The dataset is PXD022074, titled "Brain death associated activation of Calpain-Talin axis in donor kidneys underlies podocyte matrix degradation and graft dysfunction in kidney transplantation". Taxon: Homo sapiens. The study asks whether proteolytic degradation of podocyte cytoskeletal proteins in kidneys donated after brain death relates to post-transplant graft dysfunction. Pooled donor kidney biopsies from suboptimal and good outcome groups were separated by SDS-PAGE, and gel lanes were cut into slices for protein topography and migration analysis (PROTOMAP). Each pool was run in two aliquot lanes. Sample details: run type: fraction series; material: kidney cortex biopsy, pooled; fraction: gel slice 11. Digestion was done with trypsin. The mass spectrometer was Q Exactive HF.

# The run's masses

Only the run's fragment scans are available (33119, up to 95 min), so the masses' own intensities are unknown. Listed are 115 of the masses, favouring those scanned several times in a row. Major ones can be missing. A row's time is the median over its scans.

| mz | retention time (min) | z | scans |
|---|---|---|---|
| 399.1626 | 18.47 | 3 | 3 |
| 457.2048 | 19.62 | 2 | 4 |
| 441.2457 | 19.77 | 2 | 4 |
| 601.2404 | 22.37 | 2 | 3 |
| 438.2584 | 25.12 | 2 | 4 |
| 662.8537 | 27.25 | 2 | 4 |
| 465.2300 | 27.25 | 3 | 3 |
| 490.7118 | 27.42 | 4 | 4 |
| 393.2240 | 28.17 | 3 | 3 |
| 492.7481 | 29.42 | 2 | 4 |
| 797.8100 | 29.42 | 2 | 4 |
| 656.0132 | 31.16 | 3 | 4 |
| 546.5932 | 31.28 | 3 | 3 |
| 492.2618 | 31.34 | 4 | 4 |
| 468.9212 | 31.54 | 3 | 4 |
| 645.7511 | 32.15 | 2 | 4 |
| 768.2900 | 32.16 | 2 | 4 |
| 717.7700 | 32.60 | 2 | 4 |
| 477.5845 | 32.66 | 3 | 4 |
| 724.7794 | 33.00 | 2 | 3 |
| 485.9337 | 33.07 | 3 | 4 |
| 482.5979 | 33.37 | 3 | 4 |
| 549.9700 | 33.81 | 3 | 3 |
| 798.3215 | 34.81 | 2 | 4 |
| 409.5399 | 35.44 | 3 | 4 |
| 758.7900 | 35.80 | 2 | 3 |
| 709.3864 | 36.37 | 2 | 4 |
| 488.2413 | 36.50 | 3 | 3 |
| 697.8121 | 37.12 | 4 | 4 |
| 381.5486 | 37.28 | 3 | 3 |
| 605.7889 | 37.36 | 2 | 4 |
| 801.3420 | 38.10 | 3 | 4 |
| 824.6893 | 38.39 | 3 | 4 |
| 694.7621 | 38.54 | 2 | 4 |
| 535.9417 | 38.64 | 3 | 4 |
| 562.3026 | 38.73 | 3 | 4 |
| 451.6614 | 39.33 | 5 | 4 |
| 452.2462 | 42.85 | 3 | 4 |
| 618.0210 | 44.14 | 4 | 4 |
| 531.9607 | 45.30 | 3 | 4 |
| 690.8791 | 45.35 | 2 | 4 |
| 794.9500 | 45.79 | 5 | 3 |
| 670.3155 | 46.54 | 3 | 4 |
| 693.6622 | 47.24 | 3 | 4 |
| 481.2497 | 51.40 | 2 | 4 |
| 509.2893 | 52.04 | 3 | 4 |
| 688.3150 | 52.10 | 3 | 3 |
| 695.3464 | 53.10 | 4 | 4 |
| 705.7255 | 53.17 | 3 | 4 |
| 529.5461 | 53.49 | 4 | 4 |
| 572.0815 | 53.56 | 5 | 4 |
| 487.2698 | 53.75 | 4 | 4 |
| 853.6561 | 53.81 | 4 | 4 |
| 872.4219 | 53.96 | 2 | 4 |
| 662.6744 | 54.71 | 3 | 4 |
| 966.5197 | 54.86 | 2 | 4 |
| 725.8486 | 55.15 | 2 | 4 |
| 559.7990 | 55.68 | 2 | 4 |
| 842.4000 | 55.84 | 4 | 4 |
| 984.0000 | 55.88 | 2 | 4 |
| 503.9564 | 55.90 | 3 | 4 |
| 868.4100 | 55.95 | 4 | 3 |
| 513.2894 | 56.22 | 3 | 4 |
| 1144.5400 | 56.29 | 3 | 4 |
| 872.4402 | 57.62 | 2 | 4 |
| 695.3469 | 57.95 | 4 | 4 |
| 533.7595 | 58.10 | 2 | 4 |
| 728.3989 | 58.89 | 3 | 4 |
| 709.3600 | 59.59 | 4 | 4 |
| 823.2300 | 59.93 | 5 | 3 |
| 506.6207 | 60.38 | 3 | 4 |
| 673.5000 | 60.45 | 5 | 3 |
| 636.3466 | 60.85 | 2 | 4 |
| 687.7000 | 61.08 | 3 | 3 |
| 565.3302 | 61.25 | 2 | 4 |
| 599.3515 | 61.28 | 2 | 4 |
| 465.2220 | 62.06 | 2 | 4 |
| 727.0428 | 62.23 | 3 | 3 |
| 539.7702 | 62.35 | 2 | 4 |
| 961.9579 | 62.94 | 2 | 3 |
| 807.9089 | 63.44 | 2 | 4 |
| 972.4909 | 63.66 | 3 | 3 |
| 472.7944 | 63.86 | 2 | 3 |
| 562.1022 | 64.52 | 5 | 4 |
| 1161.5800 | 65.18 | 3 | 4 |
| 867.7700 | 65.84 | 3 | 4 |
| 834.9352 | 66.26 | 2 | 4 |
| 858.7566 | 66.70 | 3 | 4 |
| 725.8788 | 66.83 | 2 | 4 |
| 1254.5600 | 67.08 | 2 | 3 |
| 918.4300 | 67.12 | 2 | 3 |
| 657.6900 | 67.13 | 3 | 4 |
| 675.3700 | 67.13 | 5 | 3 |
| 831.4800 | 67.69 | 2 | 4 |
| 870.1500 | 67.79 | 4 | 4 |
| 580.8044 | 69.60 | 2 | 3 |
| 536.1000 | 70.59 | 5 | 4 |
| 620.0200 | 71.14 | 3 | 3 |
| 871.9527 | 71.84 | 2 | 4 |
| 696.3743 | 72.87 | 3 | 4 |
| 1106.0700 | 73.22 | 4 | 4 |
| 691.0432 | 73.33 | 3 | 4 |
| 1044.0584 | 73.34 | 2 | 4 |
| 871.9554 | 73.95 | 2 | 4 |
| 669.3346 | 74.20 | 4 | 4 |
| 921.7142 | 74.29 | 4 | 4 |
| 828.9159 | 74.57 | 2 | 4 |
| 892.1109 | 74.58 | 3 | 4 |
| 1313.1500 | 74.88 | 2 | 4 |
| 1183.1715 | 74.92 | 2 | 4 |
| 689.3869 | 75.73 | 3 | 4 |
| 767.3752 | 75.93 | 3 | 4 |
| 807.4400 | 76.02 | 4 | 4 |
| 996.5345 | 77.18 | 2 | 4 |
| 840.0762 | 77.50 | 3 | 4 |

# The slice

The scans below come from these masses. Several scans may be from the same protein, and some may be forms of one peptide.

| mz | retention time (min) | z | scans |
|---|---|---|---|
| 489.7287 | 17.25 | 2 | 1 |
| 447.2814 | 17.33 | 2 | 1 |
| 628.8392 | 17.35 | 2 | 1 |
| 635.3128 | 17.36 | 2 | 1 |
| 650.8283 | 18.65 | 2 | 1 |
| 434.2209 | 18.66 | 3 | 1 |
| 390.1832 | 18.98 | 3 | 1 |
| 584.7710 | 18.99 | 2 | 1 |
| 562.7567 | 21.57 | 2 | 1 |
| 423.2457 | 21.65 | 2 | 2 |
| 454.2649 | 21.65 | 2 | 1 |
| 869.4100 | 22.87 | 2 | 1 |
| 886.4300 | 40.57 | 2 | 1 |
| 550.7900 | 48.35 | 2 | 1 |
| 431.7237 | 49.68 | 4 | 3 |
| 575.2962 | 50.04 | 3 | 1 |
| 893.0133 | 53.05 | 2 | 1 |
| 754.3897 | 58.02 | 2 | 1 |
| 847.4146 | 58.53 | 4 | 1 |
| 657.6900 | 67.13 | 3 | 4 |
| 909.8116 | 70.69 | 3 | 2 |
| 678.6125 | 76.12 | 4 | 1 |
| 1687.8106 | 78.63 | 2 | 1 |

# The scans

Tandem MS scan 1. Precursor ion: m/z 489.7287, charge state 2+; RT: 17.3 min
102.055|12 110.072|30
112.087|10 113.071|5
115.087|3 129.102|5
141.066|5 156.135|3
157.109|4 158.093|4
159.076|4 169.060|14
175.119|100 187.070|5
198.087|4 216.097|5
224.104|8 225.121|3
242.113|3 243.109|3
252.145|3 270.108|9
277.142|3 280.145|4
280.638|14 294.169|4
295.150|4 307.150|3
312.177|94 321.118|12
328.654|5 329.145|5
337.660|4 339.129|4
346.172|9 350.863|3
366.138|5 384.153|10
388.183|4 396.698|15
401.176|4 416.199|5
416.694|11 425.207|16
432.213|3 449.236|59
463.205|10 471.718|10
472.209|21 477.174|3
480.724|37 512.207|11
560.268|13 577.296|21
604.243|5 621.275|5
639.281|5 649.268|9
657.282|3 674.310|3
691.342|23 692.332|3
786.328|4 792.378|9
Ion assignments:
mz,ion
175.119,y1
312.177,y2
449.236,y3
480.724,parent-H2O^2+
110.072,imm(H)
691.342,y5
577.296,y4
425.207,y7^2+
396.698,y6^2+
280.638,y4-NH3^2+
169.060,b2-H2O
560.268,y4-NH3
102.055,a1
512.207,b5-H2O
416.694,y7-NH3^2+
112.087,imm(R-NH3)
384.153,b4-H2O
346.172,y5^2+
792.378,y6
270.108,b3-H2O
649.268,b6-H2O
216.097,internal TN
416.199,y7-H2O^2+
187.070,b2
401.176,internal GTNQ
157.109,y1-H2O
337.660,y5-NH3^2+
388.183,y6-NH3^2+
294.169,y2-H2O
786.328,b7-H2O
158.093,y1-NH3
159.076,a2
295.150,y2-NH3
198.087,internal TN-H2O
243.109,internal NQ
432.213,y3-NH3
674.310,y5-NH3
Assignment: EGTNQHHR (99%)
Source protein: Probable bifunctional dTTP/UTP pyrophosphatase/methyltransferase protein (ASMTL, O95671)

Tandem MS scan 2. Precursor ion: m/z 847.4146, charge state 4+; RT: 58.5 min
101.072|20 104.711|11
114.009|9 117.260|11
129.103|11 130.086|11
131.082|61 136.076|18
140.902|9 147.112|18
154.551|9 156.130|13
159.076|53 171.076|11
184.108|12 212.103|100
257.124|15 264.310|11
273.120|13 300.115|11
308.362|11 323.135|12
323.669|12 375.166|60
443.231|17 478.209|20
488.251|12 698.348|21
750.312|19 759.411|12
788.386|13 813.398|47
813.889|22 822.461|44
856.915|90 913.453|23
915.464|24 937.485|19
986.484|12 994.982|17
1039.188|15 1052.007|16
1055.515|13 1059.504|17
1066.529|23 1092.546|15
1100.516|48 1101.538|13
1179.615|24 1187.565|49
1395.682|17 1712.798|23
Ion assignments:
mz,ion
212.103,internal NP
856.915,y14^2+
131.082,a2
375.166,internal PNY
159.076,b2
1187.565,b11
1100.516,y18^2+
813.398,y13^2+
822.461,y6
1179.615,y9
1712.798,y14
913.453,y15^2+
1066.529,y8
698.348,y11^2+
101.072,imm(Q)
750.312,b7
937.485,y7
136.076,imm(Y)
147.112,y1
1395.682,y11
994.982,y16^2+
1059.504,b10
1052.007,y17^2+
273.120,b3
184.108,internal NP-CO
488.251,internal PNYL
986.484,y16-NH3^2+
130.086,y1-NH3
129.103,y1-H2O
Assignment: SANPQDHPVIQPNYLSTETDIEDFRLC(+57.02)VK (99%)
Source protein: Choline dehydrogenase, mitochondrial (CHDH, Q8NE62)

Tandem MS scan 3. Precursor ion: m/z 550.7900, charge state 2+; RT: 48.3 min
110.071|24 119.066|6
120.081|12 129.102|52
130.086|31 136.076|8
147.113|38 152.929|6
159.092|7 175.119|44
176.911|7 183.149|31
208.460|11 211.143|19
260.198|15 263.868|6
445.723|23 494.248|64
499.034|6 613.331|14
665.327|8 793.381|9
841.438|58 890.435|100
Ion assignments:
mz,ion
890.435,y7
494.248,y8^2+
175.119,y1
183.149,a2
445.723,y7^2+
211.143,b2
120.081,imm(F)
793.381,y6
665.327,y5
Assignment: LPPQDFLDR (95%)
Source protein: Cytoskeleton-associated protein 4 (CKAP4, Q07065)

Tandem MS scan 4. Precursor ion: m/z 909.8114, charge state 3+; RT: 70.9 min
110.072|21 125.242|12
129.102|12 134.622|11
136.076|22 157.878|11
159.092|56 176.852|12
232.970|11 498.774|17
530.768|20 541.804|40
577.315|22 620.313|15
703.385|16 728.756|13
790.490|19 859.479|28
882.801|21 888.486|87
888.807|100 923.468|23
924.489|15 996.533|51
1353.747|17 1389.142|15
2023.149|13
Ion assignments:
mz,ion
159.092,imm(W)
996.533,y10-CH4SO
541.804,b10^2+
859.479,y9-CH4SO
923.468,y9
136.076,imm(Y)
577.315,b11^2+
110.072,imm(H)
530.768,y10^2+
790.490,b8
1353.747,b13
703.385,y7-CH4SO
620.313,y6
Assignment: RPAGVPLVYEALSWQHGVFVGAAM(+15.99)R (90%)
Source protein: Phosphoenolpyruvate carboxykinase, cytosolic [GTP] (PCK1, P35558)

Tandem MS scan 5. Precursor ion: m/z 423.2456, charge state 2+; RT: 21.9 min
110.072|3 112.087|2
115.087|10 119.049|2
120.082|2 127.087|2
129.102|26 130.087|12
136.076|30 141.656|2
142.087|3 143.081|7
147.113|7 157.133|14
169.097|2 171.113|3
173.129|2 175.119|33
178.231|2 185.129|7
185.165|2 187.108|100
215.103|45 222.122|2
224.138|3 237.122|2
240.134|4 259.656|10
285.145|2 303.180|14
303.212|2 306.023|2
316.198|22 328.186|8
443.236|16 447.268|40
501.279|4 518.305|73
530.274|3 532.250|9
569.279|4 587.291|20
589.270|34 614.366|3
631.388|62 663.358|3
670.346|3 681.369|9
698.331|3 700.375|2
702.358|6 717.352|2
Ion assignments:
mz,ion
187.108,a2
518.305,y5
631.388,y6
215.103,b2
447.268,y4
175.119,y1
316.198,y6^2+
157.133,internal LA-CO
259.656,y5^2+
328.186,b3
185.129,internal LA
501.279,y5-NH3
224.138,y4^2+
614.366,y6-NH3
112.087,imm(R-NH3)
303.212,y2
Assignment: DVLAGSKR (98%)
Source protein: Choline dehydrogenase, mitochondrial (CHDH, Q8NE62)

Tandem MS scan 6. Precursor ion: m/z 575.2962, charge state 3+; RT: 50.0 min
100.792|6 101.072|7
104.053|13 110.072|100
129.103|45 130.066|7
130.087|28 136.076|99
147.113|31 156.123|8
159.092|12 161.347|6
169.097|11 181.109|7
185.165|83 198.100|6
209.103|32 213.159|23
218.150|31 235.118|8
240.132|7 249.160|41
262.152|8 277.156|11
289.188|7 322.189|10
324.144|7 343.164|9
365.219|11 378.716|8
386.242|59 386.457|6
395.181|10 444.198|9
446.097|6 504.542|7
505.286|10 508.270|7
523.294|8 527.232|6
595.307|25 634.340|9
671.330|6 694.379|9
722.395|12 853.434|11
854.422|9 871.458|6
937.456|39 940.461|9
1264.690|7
Ion assignments:
mz,ion
110.072,imm(H)
136.076,imm(Y)
386.242,y4
129.103,y1-H2O
249.160,a2
209.103,internal AH
218.150,y2
147.113,y1
130.087,y1-NH3
104.053,imm(M)
159.092,imm(W)
722.395,y7
277.156,b2
169.097,internal PA
853.434,y8
395.181,internal AHW
322.189,internal LAH
940.461,y9
634.340,y6-NH3
235.118,internal HP
523.294,y5
262.152,y5^2+
240.132,internal PAA
508.270,internal LAHW
101.072,imm(Q)
289.188,y3
181.109,internal AH-CO
324.144,internal HW
871.458,b7
671.330,b5
Assignment: YLAHWLSMAQHPAAK (99%)
Source protein: Phosphoenolpyruvate carboxykinase, cytosolic [GTP] (PCK1, P35558)

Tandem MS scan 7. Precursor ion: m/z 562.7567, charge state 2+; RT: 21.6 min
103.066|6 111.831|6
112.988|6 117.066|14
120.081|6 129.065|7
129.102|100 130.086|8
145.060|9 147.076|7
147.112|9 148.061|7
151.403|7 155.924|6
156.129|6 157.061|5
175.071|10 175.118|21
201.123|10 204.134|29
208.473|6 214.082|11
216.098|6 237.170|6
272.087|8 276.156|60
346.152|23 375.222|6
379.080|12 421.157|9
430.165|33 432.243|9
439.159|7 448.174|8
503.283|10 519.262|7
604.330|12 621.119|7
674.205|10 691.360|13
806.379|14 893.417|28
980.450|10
Ion assignments:
mz,ion
276.156,y2
893.417,y9
806.379,y8
117.066,a2
691.360,y7
604.330,y6
214.082,b3-H2O
980.450,y10
503.283,y5
145.060,b2
432.243,y4
148.061,y1
375.222,y3
Assignment: GSSSDSTAGVKE (99%)
Source protein: Actin-histidine N-methyltransferase (SETD3, Q86TU7)

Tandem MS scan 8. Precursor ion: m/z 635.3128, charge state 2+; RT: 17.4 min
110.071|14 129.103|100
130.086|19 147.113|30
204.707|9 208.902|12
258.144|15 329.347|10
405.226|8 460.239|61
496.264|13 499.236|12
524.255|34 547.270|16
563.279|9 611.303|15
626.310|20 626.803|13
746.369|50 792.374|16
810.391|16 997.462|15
Ion assignments:
mz,ion
129.103,y1-H2O
460.239,y4
746.369,y8
524.255,b6
147.113,y1
626.310,parent-H2O^2+
130.086,y1-NH3
547.270,y5
810.391,b10
792.374,b10-H2O
997.462,y11
258.144,y2-H2O
110.071,imm(H)
626.803,parent-NH3^2+
496.264,a6
499.236,y11^2+
563.279,y12^2+
Assignment: GSKGGHGAASPSEK (90%)
Source protein: Cytoskeleton-associated protein 4 (CKAP4, Q07065)

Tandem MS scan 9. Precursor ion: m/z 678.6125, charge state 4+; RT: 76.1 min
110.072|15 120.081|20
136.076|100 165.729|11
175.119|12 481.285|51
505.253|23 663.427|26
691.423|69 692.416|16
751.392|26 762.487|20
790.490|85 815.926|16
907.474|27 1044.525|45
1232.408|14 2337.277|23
Ion assignments:
mz,ion
136.076,imm(Y)
790.490,b8
691.423,b7
481.285,b5
1044.525,y10
907.474,y9
663.427,a7
751.392,y7
505.253,y5
120.081,imm(F)
110.072,imm(H)
175.119,y1
Assignment: RPAGVPLVYEALSWQHGVFVGAAMR (90%)
Source protein: Phosphoenolpyruvate carboxykinase, cytosolic [GTP] (PCK1, P35558)

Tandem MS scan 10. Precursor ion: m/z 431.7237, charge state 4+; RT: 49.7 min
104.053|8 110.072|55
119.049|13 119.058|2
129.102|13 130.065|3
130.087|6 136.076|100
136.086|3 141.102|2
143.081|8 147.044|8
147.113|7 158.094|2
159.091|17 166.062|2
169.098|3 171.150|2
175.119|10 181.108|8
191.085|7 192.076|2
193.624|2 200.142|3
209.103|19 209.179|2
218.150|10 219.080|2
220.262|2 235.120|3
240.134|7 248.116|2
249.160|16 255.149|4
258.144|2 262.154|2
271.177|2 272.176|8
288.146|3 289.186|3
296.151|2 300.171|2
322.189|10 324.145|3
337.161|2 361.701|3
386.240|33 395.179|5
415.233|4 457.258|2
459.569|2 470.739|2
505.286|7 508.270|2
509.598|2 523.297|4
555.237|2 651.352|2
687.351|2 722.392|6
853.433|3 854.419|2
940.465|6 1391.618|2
The same neutral mass as scan 6, in a different charge state and at about the same time. The peaks in common include scan 6's y2, y3, y4, y5, y5^2+, y7, y8 and y9.
Ion assignments:
mz,ion
136.076,imm(Y)
110.072,imm(H)
386.240,y4
209.103,internal AH
159.091,imm(W)
249.160,a2
129.102,y1-H2O
322.189,internal LAH
218.150,y2
104.053,imm(M)
143.081,internal AA
181.108,internal AH-CO
272.176,internal WL-CO
240.134,internal PAA
147.113,y1
191.085,internal SM-CO
722.392,y7
130.087,y1-NH3
940.465,y9
523.297,y5
853.433,y8
235.120,internal HP
289.186,y3
169.098,internal PA
324.145,internal HW
361.701,y7^2+
271.177,y3-H2O
337.161,internal AQH
193.624,y4^2+
141.102,internal PA-CO
508.270,internal LAHW
470.739,y9^2+
296.151,internal HW-CO
300.171,internal WL
459.569,y12^3+
262.154,y5^2+
651.352,y6
219.080,internal SM
Assignment: YLAHWLSMAQHPAAK (99%)
Source protein: Phosphoenolpyruvate carboxykinase, cytosolic [GTP] (PCK1, P35558)

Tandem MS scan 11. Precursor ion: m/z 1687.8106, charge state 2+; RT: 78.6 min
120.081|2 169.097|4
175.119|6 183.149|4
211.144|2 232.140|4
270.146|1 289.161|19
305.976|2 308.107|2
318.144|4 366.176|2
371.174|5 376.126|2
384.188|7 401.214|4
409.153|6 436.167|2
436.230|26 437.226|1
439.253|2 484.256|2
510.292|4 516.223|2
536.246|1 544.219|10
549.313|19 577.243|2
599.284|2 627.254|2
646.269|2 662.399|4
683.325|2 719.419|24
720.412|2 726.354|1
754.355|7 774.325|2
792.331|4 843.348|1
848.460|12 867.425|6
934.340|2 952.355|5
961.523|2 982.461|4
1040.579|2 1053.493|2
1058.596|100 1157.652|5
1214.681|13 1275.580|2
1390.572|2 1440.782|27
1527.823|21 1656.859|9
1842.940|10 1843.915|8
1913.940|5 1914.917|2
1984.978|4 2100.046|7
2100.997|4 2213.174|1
Ion assignments:
mz,ion
1058.596,y10
1440.782,y14
436.230,y4
719.419,y7
1527.823,y15
289.161,y3
549.313,y5
1214.681,y12
848.460,y8
1842.940,y17
544.219,internal PASQC(+57.02)
1656.859,y16
2100.046,y20
384.188,internal PASQ
409.153,b3
175.119,y1
952.355,b8
371.174,internal C(+57.02)PI
1157.652,y11
183.149,internal PI-CO
662.399,y6
169.097,internal PA
792.331,b7
510.292,internal PIIDA
232.140,y2
308.107,b2
439.253,internal PIID
774.325,b7-H2O
376.126,internal SQC(+57.02)
1040.579,y10-H2O
577.243,b5
1275.580,b11
211.144,internal PI
484.256,internal C(+57.02)PII
934.340,b8-H2O
646.269,b6-H2O
120.081,imm(F)
270.146,internal TPA
Assignment: FC(+57.02)TPASQC(+57.02)PIIDAAWESPEGVPIEGIIFGGR (99%)
Source protein: Phosphoenolpyruvate carboxykinase, cytosolic [GTP] (PCK1, P35558)

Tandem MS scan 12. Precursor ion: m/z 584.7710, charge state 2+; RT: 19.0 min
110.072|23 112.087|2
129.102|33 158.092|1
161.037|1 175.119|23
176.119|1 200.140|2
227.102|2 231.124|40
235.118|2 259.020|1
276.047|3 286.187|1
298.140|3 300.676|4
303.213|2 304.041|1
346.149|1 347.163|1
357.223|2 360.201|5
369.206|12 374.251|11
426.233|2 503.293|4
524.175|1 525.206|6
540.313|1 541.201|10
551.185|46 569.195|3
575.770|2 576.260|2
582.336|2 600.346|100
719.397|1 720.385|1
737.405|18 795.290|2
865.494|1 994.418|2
Ion assignments:
mz,ion
175.119,y1
374.251,y3
503.293,y4
576.260,parent-NH3^2+
795.290,b7
994.418,b9
303.213,y2
357.223,y3-NH3
112.087,imm(R-NH3)
158.092,y1-NH3
286.187,y2-NH3
Assignment: MMMQSGEAKR (90%)
Source protein: ADP/ATP translocase 4 (SLC25A31, Q9H0C2)

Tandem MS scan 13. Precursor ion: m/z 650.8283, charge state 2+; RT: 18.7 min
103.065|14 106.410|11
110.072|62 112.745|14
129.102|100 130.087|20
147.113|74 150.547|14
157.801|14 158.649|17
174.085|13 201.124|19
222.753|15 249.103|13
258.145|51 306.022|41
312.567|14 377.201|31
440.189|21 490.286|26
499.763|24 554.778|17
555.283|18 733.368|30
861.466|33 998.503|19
Ion assignments:
mz,ion
129.102,y1-H2O
147.113,y1
110.072,imm(H)
258.145,y2-H2O
861.466,y7
377.201,y3
733.368,y6
490.286,y4
499.763,y8^2+
440.189,b4
130.087,y1-NH3
555.283,y9-NH3^2+
Assignment: SSQHKQDLTEK (99%)
Source protein: Cytoskeleton-associated protein 4 (CKAP4, Q07065)

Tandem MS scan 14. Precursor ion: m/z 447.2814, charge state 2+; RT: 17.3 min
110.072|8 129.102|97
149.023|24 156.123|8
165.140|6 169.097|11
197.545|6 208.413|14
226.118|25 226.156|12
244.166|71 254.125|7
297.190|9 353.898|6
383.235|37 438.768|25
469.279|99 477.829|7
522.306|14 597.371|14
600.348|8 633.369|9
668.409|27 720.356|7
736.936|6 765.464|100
Ion assignments:
mz,ion
765.464,y7
469.279,y4
129.102,y1-H2O
244.166,y2
383.235,y7^2+
668.409,y6
438.768,parent-NH3^2+
226.118,internal PQ
522.306,internal PAKPQ
597.371,y5
226.156,b2
169.097,internal PA
297.190,b3
633.369,b6-NH3
Assignment: KPAKPQPK (99%)
Source protein: YTH domain-containing family protein 1 (YTHDF1, Q9BYJ9) (or a close relative)

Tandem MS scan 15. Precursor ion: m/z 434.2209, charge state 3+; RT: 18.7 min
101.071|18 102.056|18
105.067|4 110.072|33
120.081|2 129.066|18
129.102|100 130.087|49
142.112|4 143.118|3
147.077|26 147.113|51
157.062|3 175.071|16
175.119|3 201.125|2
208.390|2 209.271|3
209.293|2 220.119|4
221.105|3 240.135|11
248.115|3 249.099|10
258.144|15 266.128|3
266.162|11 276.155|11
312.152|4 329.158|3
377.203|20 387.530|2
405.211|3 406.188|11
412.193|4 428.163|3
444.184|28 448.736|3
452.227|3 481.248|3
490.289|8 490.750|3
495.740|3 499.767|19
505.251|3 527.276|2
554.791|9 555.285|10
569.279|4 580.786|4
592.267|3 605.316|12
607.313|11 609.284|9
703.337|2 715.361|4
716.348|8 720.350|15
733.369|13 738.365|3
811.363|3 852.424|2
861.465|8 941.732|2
The same neutral mass as scan 13, at another charge and at about the same time. Shared peaks include scan 13's y1, y3, y4, y6, y7 and y8^2+.
Ion assignments:
mz,ion
129.102,y1-H2O
147.113,y1
130.087,y1-NH3
110.072,imm(H)
147.077,a2
377.203,y3
499.767,y8^2+
101.071,imm(Q)
102.056,imm(E)
175.071,b2
258.144,y2-H2O
733.369,y6
605.316,y5
406.188,b7^2+
607.313,y10^2+
276.155,y2
266.162,internal HK
555.285,y9-NH3^2+
554.791,y9-H2O^2+
716.348,y6-NH3
861.465,y7
490.289,y4
715.361,y6-H2O
481.248,internal SQHK
405.211,y10^3+
157.062,b2-H2O
811.363,b7
Assignment: SSQHKQDLTEK (99%)
Source protein: Cytoskeleton-associated protein 4 (CKAP4, Q07065)

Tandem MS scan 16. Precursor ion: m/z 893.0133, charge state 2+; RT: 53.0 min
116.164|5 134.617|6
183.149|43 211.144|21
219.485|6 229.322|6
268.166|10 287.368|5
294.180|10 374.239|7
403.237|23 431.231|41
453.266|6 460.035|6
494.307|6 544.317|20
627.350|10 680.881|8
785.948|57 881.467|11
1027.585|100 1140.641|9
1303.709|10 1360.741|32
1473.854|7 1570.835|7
Ion assignments:
mz,ion
1027.585,y9
785.948,y14^2+
183.149,internal PI-CO
431.231,internal PIGY
1360.741,y12
211.144,internal PI
544.317,internal PIGYI
627.350,b6-H2O
294.180,b3-H2O
1303.709,y11
268.166,internal PIG
1140.641,y10
680.881,y12^2+
1473.854,y13
374.239,y3
Assignment: LTPIGYIPKEDALNLK (90%)
Source protein: Phosphoenolpyruvate carboxykinase, cytosolic [GTP] (PCK1, P35558)

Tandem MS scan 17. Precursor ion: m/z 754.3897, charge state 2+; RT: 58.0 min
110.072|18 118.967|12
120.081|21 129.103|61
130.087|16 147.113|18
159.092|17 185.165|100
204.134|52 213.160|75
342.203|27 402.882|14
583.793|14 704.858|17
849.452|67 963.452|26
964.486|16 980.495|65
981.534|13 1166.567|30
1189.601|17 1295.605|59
Ion assignments:
mz,ion
185.165,a2
213.160,b2
849.452,y7
980.495,y8
129.103,y1-H2O
1295.605,y10
204.134,y2
1166.567,y9
342.203,b3
120.081,imm(F)
147.113,y1
159.092,imm(W)
1189.601,b9
704.858,y11^2+
130.087,y1-NH3
583.793,y9^2+
Assignment: VLEWMFNRIDGK (99%)
Source protein: Phosphoenolpyruvate carboxykinase, cytosolic [GTP] (PCK1, P35558)

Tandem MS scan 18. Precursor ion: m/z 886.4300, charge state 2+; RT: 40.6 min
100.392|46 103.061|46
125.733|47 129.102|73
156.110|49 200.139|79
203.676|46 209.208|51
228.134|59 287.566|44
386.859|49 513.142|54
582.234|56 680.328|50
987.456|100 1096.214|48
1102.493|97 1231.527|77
Ion assignments:
mz,ion
987.456,y8
1102.493,y9
200.139,a2
1231.527,y10
228.134,b2
680.328,y11^2+
Assignment: NLGQKEN(+0.98)GNYIMYAR (90%)
Source protein: Disintegrin and metalloproteinase domain-containing protein 10 (ADAM10, O14672)

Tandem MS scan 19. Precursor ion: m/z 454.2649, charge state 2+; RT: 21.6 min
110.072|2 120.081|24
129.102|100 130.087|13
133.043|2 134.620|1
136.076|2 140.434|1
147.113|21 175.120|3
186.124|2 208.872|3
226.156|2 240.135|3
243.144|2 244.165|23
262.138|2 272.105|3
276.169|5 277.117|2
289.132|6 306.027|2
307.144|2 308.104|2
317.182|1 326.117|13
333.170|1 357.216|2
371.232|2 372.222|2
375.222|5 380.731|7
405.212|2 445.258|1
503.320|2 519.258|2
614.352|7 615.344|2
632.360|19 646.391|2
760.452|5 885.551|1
Ion assignments:
mz,ion
129.102,y1-H2O
120.081,imm(F)
147.113,y1
632.360,y5
130.087,y1-NH3
614.352,y5-H2O
380.731,y6^2+
276.169,b2
760.452,y6
375.222,y3
262.138,y2
405.212,b3
503.320,y4
357.216,y3-H2O
646.391,b5
372.222,y6-NH3^2+
445.258,parent-H2O^2+
Assignment: FKEKLDK (99%)
Source protein: Probable bifunctional dTTP/UTP pyrophosphatase/methyltransferase protein (ASMTL, O95671)

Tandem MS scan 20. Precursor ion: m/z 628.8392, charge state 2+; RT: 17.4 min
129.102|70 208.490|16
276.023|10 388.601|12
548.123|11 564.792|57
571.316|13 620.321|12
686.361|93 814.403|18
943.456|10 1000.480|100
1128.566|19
Ion assignments:
mz,ion
1000.480,y9
686.361,y6
564.792,y10^2+
1128.566,y10
814.403,y7
571.316,b5
620.321,parent-NH3^2+
943.456,y8
Assignment: KKGEQPTGQQR (99%)
Source protein: Proline-rich protein PRCC (PRCC, Q92733)

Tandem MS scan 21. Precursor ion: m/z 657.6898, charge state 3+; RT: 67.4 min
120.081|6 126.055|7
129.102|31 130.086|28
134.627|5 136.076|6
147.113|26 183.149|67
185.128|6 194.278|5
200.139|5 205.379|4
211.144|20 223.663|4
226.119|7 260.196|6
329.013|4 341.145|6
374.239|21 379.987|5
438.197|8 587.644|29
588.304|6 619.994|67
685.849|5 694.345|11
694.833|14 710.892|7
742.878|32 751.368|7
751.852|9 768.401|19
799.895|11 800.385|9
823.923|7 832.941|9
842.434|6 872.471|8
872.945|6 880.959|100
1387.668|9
Ion assignments:
mz,ion
880.959,y15^2+
619.994,y16^3+
183.149,a2
129.102,y1-H2O
587.644,y15^3+
130.086,y1-NH3
147.113,y1
374.239,y3
211.144,b2
768.401,y13^2+
438.197,internal PPQD
872.471,y8-NH3
710.892,y12^2+
226.119,internal PQ
823.923,y14-NH3^2+
120.081,imm(F)
341.145,internal PQD
260.196,y2
Assignment: LPPQDFLDRLSSLDNLK (90%)
Source protein: Cytoskeleton-associated protein 4 (CKAP4, Q07065)

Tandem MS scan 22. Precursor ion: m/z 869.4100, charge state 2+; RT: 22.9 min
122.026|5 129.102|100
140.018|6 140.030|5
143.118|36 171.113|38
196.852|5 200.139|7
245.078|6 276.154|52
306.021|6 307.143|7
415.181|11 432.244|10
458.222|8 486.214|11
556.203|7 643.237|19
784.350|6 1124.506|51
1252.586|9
Ion assignments:
mz,ion
276.154,y2
1124.506,y12
171.113,b2
143.118,a2
415.181,b4
486.214,b5
432.244,y4
1252.586,y13
458.222,a5
200.139,internal AK
784.350,y16^2+
245.078,internal ED
Assignment: AVEDAKGSSSDSTAGVKE (90%)
Source protein: Actin-histidine N-methyltransferase (SETD3, Q86TU7)

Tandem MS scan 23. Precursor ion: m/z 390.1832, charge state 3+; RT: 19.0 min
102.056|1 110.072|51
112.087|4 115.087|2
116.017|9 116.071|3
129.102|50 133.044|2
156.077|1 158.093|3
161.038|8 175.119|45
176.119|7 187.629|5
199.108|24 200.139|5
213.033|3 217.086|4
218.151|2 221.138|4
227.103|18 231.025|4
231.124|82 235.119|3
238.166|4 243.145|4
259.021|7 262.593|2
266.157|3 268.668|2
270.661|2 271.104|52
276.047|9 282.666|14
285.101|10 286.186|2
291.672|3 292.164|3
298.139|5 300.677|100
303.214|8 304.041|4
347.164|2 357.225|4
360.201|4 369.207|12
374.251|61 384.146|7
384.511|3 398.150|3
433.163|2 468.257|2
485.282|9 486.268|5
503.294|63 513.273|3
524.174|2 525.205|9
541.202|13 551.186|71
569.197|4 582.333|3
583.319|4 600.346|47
Same neutral mass as scan 12, at another charge and at about the same time. The peaks in common include scan 12's y1, y2, y3 and y4.
Ion assignments:
mz,ion
503.294,y4
374.251,y3
175.119,y1
485.282,y4-H2O
303.214,y2
187.629,y3^2+
486.268,y4-NH3
357.225,y3-NH3
112.087,imm(R-NH3)
243.145,y4-H2O^2+
158.093,y1-NH3
286.186,y2-NH3
102.056,imm(E)
Assignment: MMMQSGEAKR (85%)
Source protein: ADP/ATP translocase 4 (SLC25A31, Q9H0C2)

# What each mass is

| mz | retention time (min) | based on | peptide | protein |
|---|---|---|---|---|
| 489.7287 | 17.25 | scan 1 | EGTNQHHR | ASMTL |
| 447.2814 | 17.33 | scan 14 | KPAKPQPK | YTHDF1 (or a close relative) |
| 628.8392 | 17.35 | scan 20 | KKGEQPTGQQR | PRCC |
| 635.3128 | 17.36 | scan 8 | GSKGGHGAASPSEK | CKAP4 |
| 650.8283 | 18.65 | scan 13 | SSQHKQDLTEK | CKAP4 |
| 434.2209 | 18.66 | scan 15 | SSQHKQDLTEK | CKAP4 |
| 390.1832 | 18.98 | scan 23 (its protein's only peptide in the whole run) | MMMQSGEAKR | SLC25A31 (rests on one peptide) |
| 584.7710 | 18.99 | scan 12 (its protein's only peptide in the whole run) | MMMQSGEAKR | SLC25A31 (rests on one peptide) |
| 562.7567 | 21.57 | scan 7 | GSSSDSTAGVKE | SETD3 |
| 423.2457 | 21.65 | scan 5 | DVLAGSKR | CHDH |
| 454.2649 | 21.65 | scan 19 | FKEKLDK | ASMTL |
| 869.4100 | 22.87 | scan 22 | AVEDAKGSSSDSTAGVKE | SETD3 |
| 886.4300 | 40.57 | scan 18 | NLGQKEN(+0.98)GNYIMYAR | ADAM10 |
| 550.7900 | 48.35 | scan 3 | LPPQDFLDR | CKAP4 |
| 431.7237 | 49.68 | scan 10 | YLAHWLSMAQHPAAK | PCK1 |
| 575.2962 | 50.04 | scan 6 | YLAHWLSMAQHPAAK | PCK1 |
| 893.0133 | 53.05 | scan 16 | LTPIGYIPKEDALNLK | PCK1 |
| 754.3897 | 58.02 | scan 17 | VLEWMFNRIDGK | PCK1 |
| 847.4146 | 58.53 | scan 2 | SANPQDHPVIQPNYLSTETDIEDFRLC(+57.02)VK | CHDH |
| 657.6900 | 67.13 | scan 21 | LPPQDFLDRLSSLDNLK | CKAP4 |
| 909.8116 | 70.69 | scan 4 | RPAGVPLVYEALSWQHGVFVGAAM(+15.99)R | PCK1 |
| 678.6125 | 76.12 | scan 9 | RPAGVPLVYEALSWQHGVFVGAAMR | PCK1 |
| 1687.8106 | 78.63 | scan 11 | FC(+57.02)TPASQC(+57.02)PIIDAAWESPEGVPIEGIIFGGR | PCK1 |

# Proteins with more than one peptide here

- Scans 1 and 19: 2 peptides of Probable bifunctional dTTP/UTP pyrophosphatase/methyltransferase protein (ASMTL, O95671). These scans cover residues 42-48 and 397-404 of its 621 residues.
- Scans 2 and 5: 2 peptides of Choline dehydrogenase, mitochondrial (CHDH, Q8NE62). These scans cover residues 76-83 and 439-467 of its 594 residues.
- Scans 3, 8, 13, 15 and 21: 4 peptides of Cytoskeleton-associated protein 4 (CKAP4, Q07065). These scans cover residues 8-21, 178-188 and 524-540 of its 602 residues.
- Scans 4, 6, 9, 10, 11, 16 and 17: 5 peptides of Phosphoenolpyruvate carboxykinase, cytosolic [GTP] (PCK1, P35558). These scans cover residues 406-461, 493-507, 536-547 and 552-567 of its 622 residues.
- Scans 7 and 22: 2 peptides of Actin-histidine N-methyltransferase (SETD3, Q86TU7). These scans cover residues 577-594 of its 594 residues.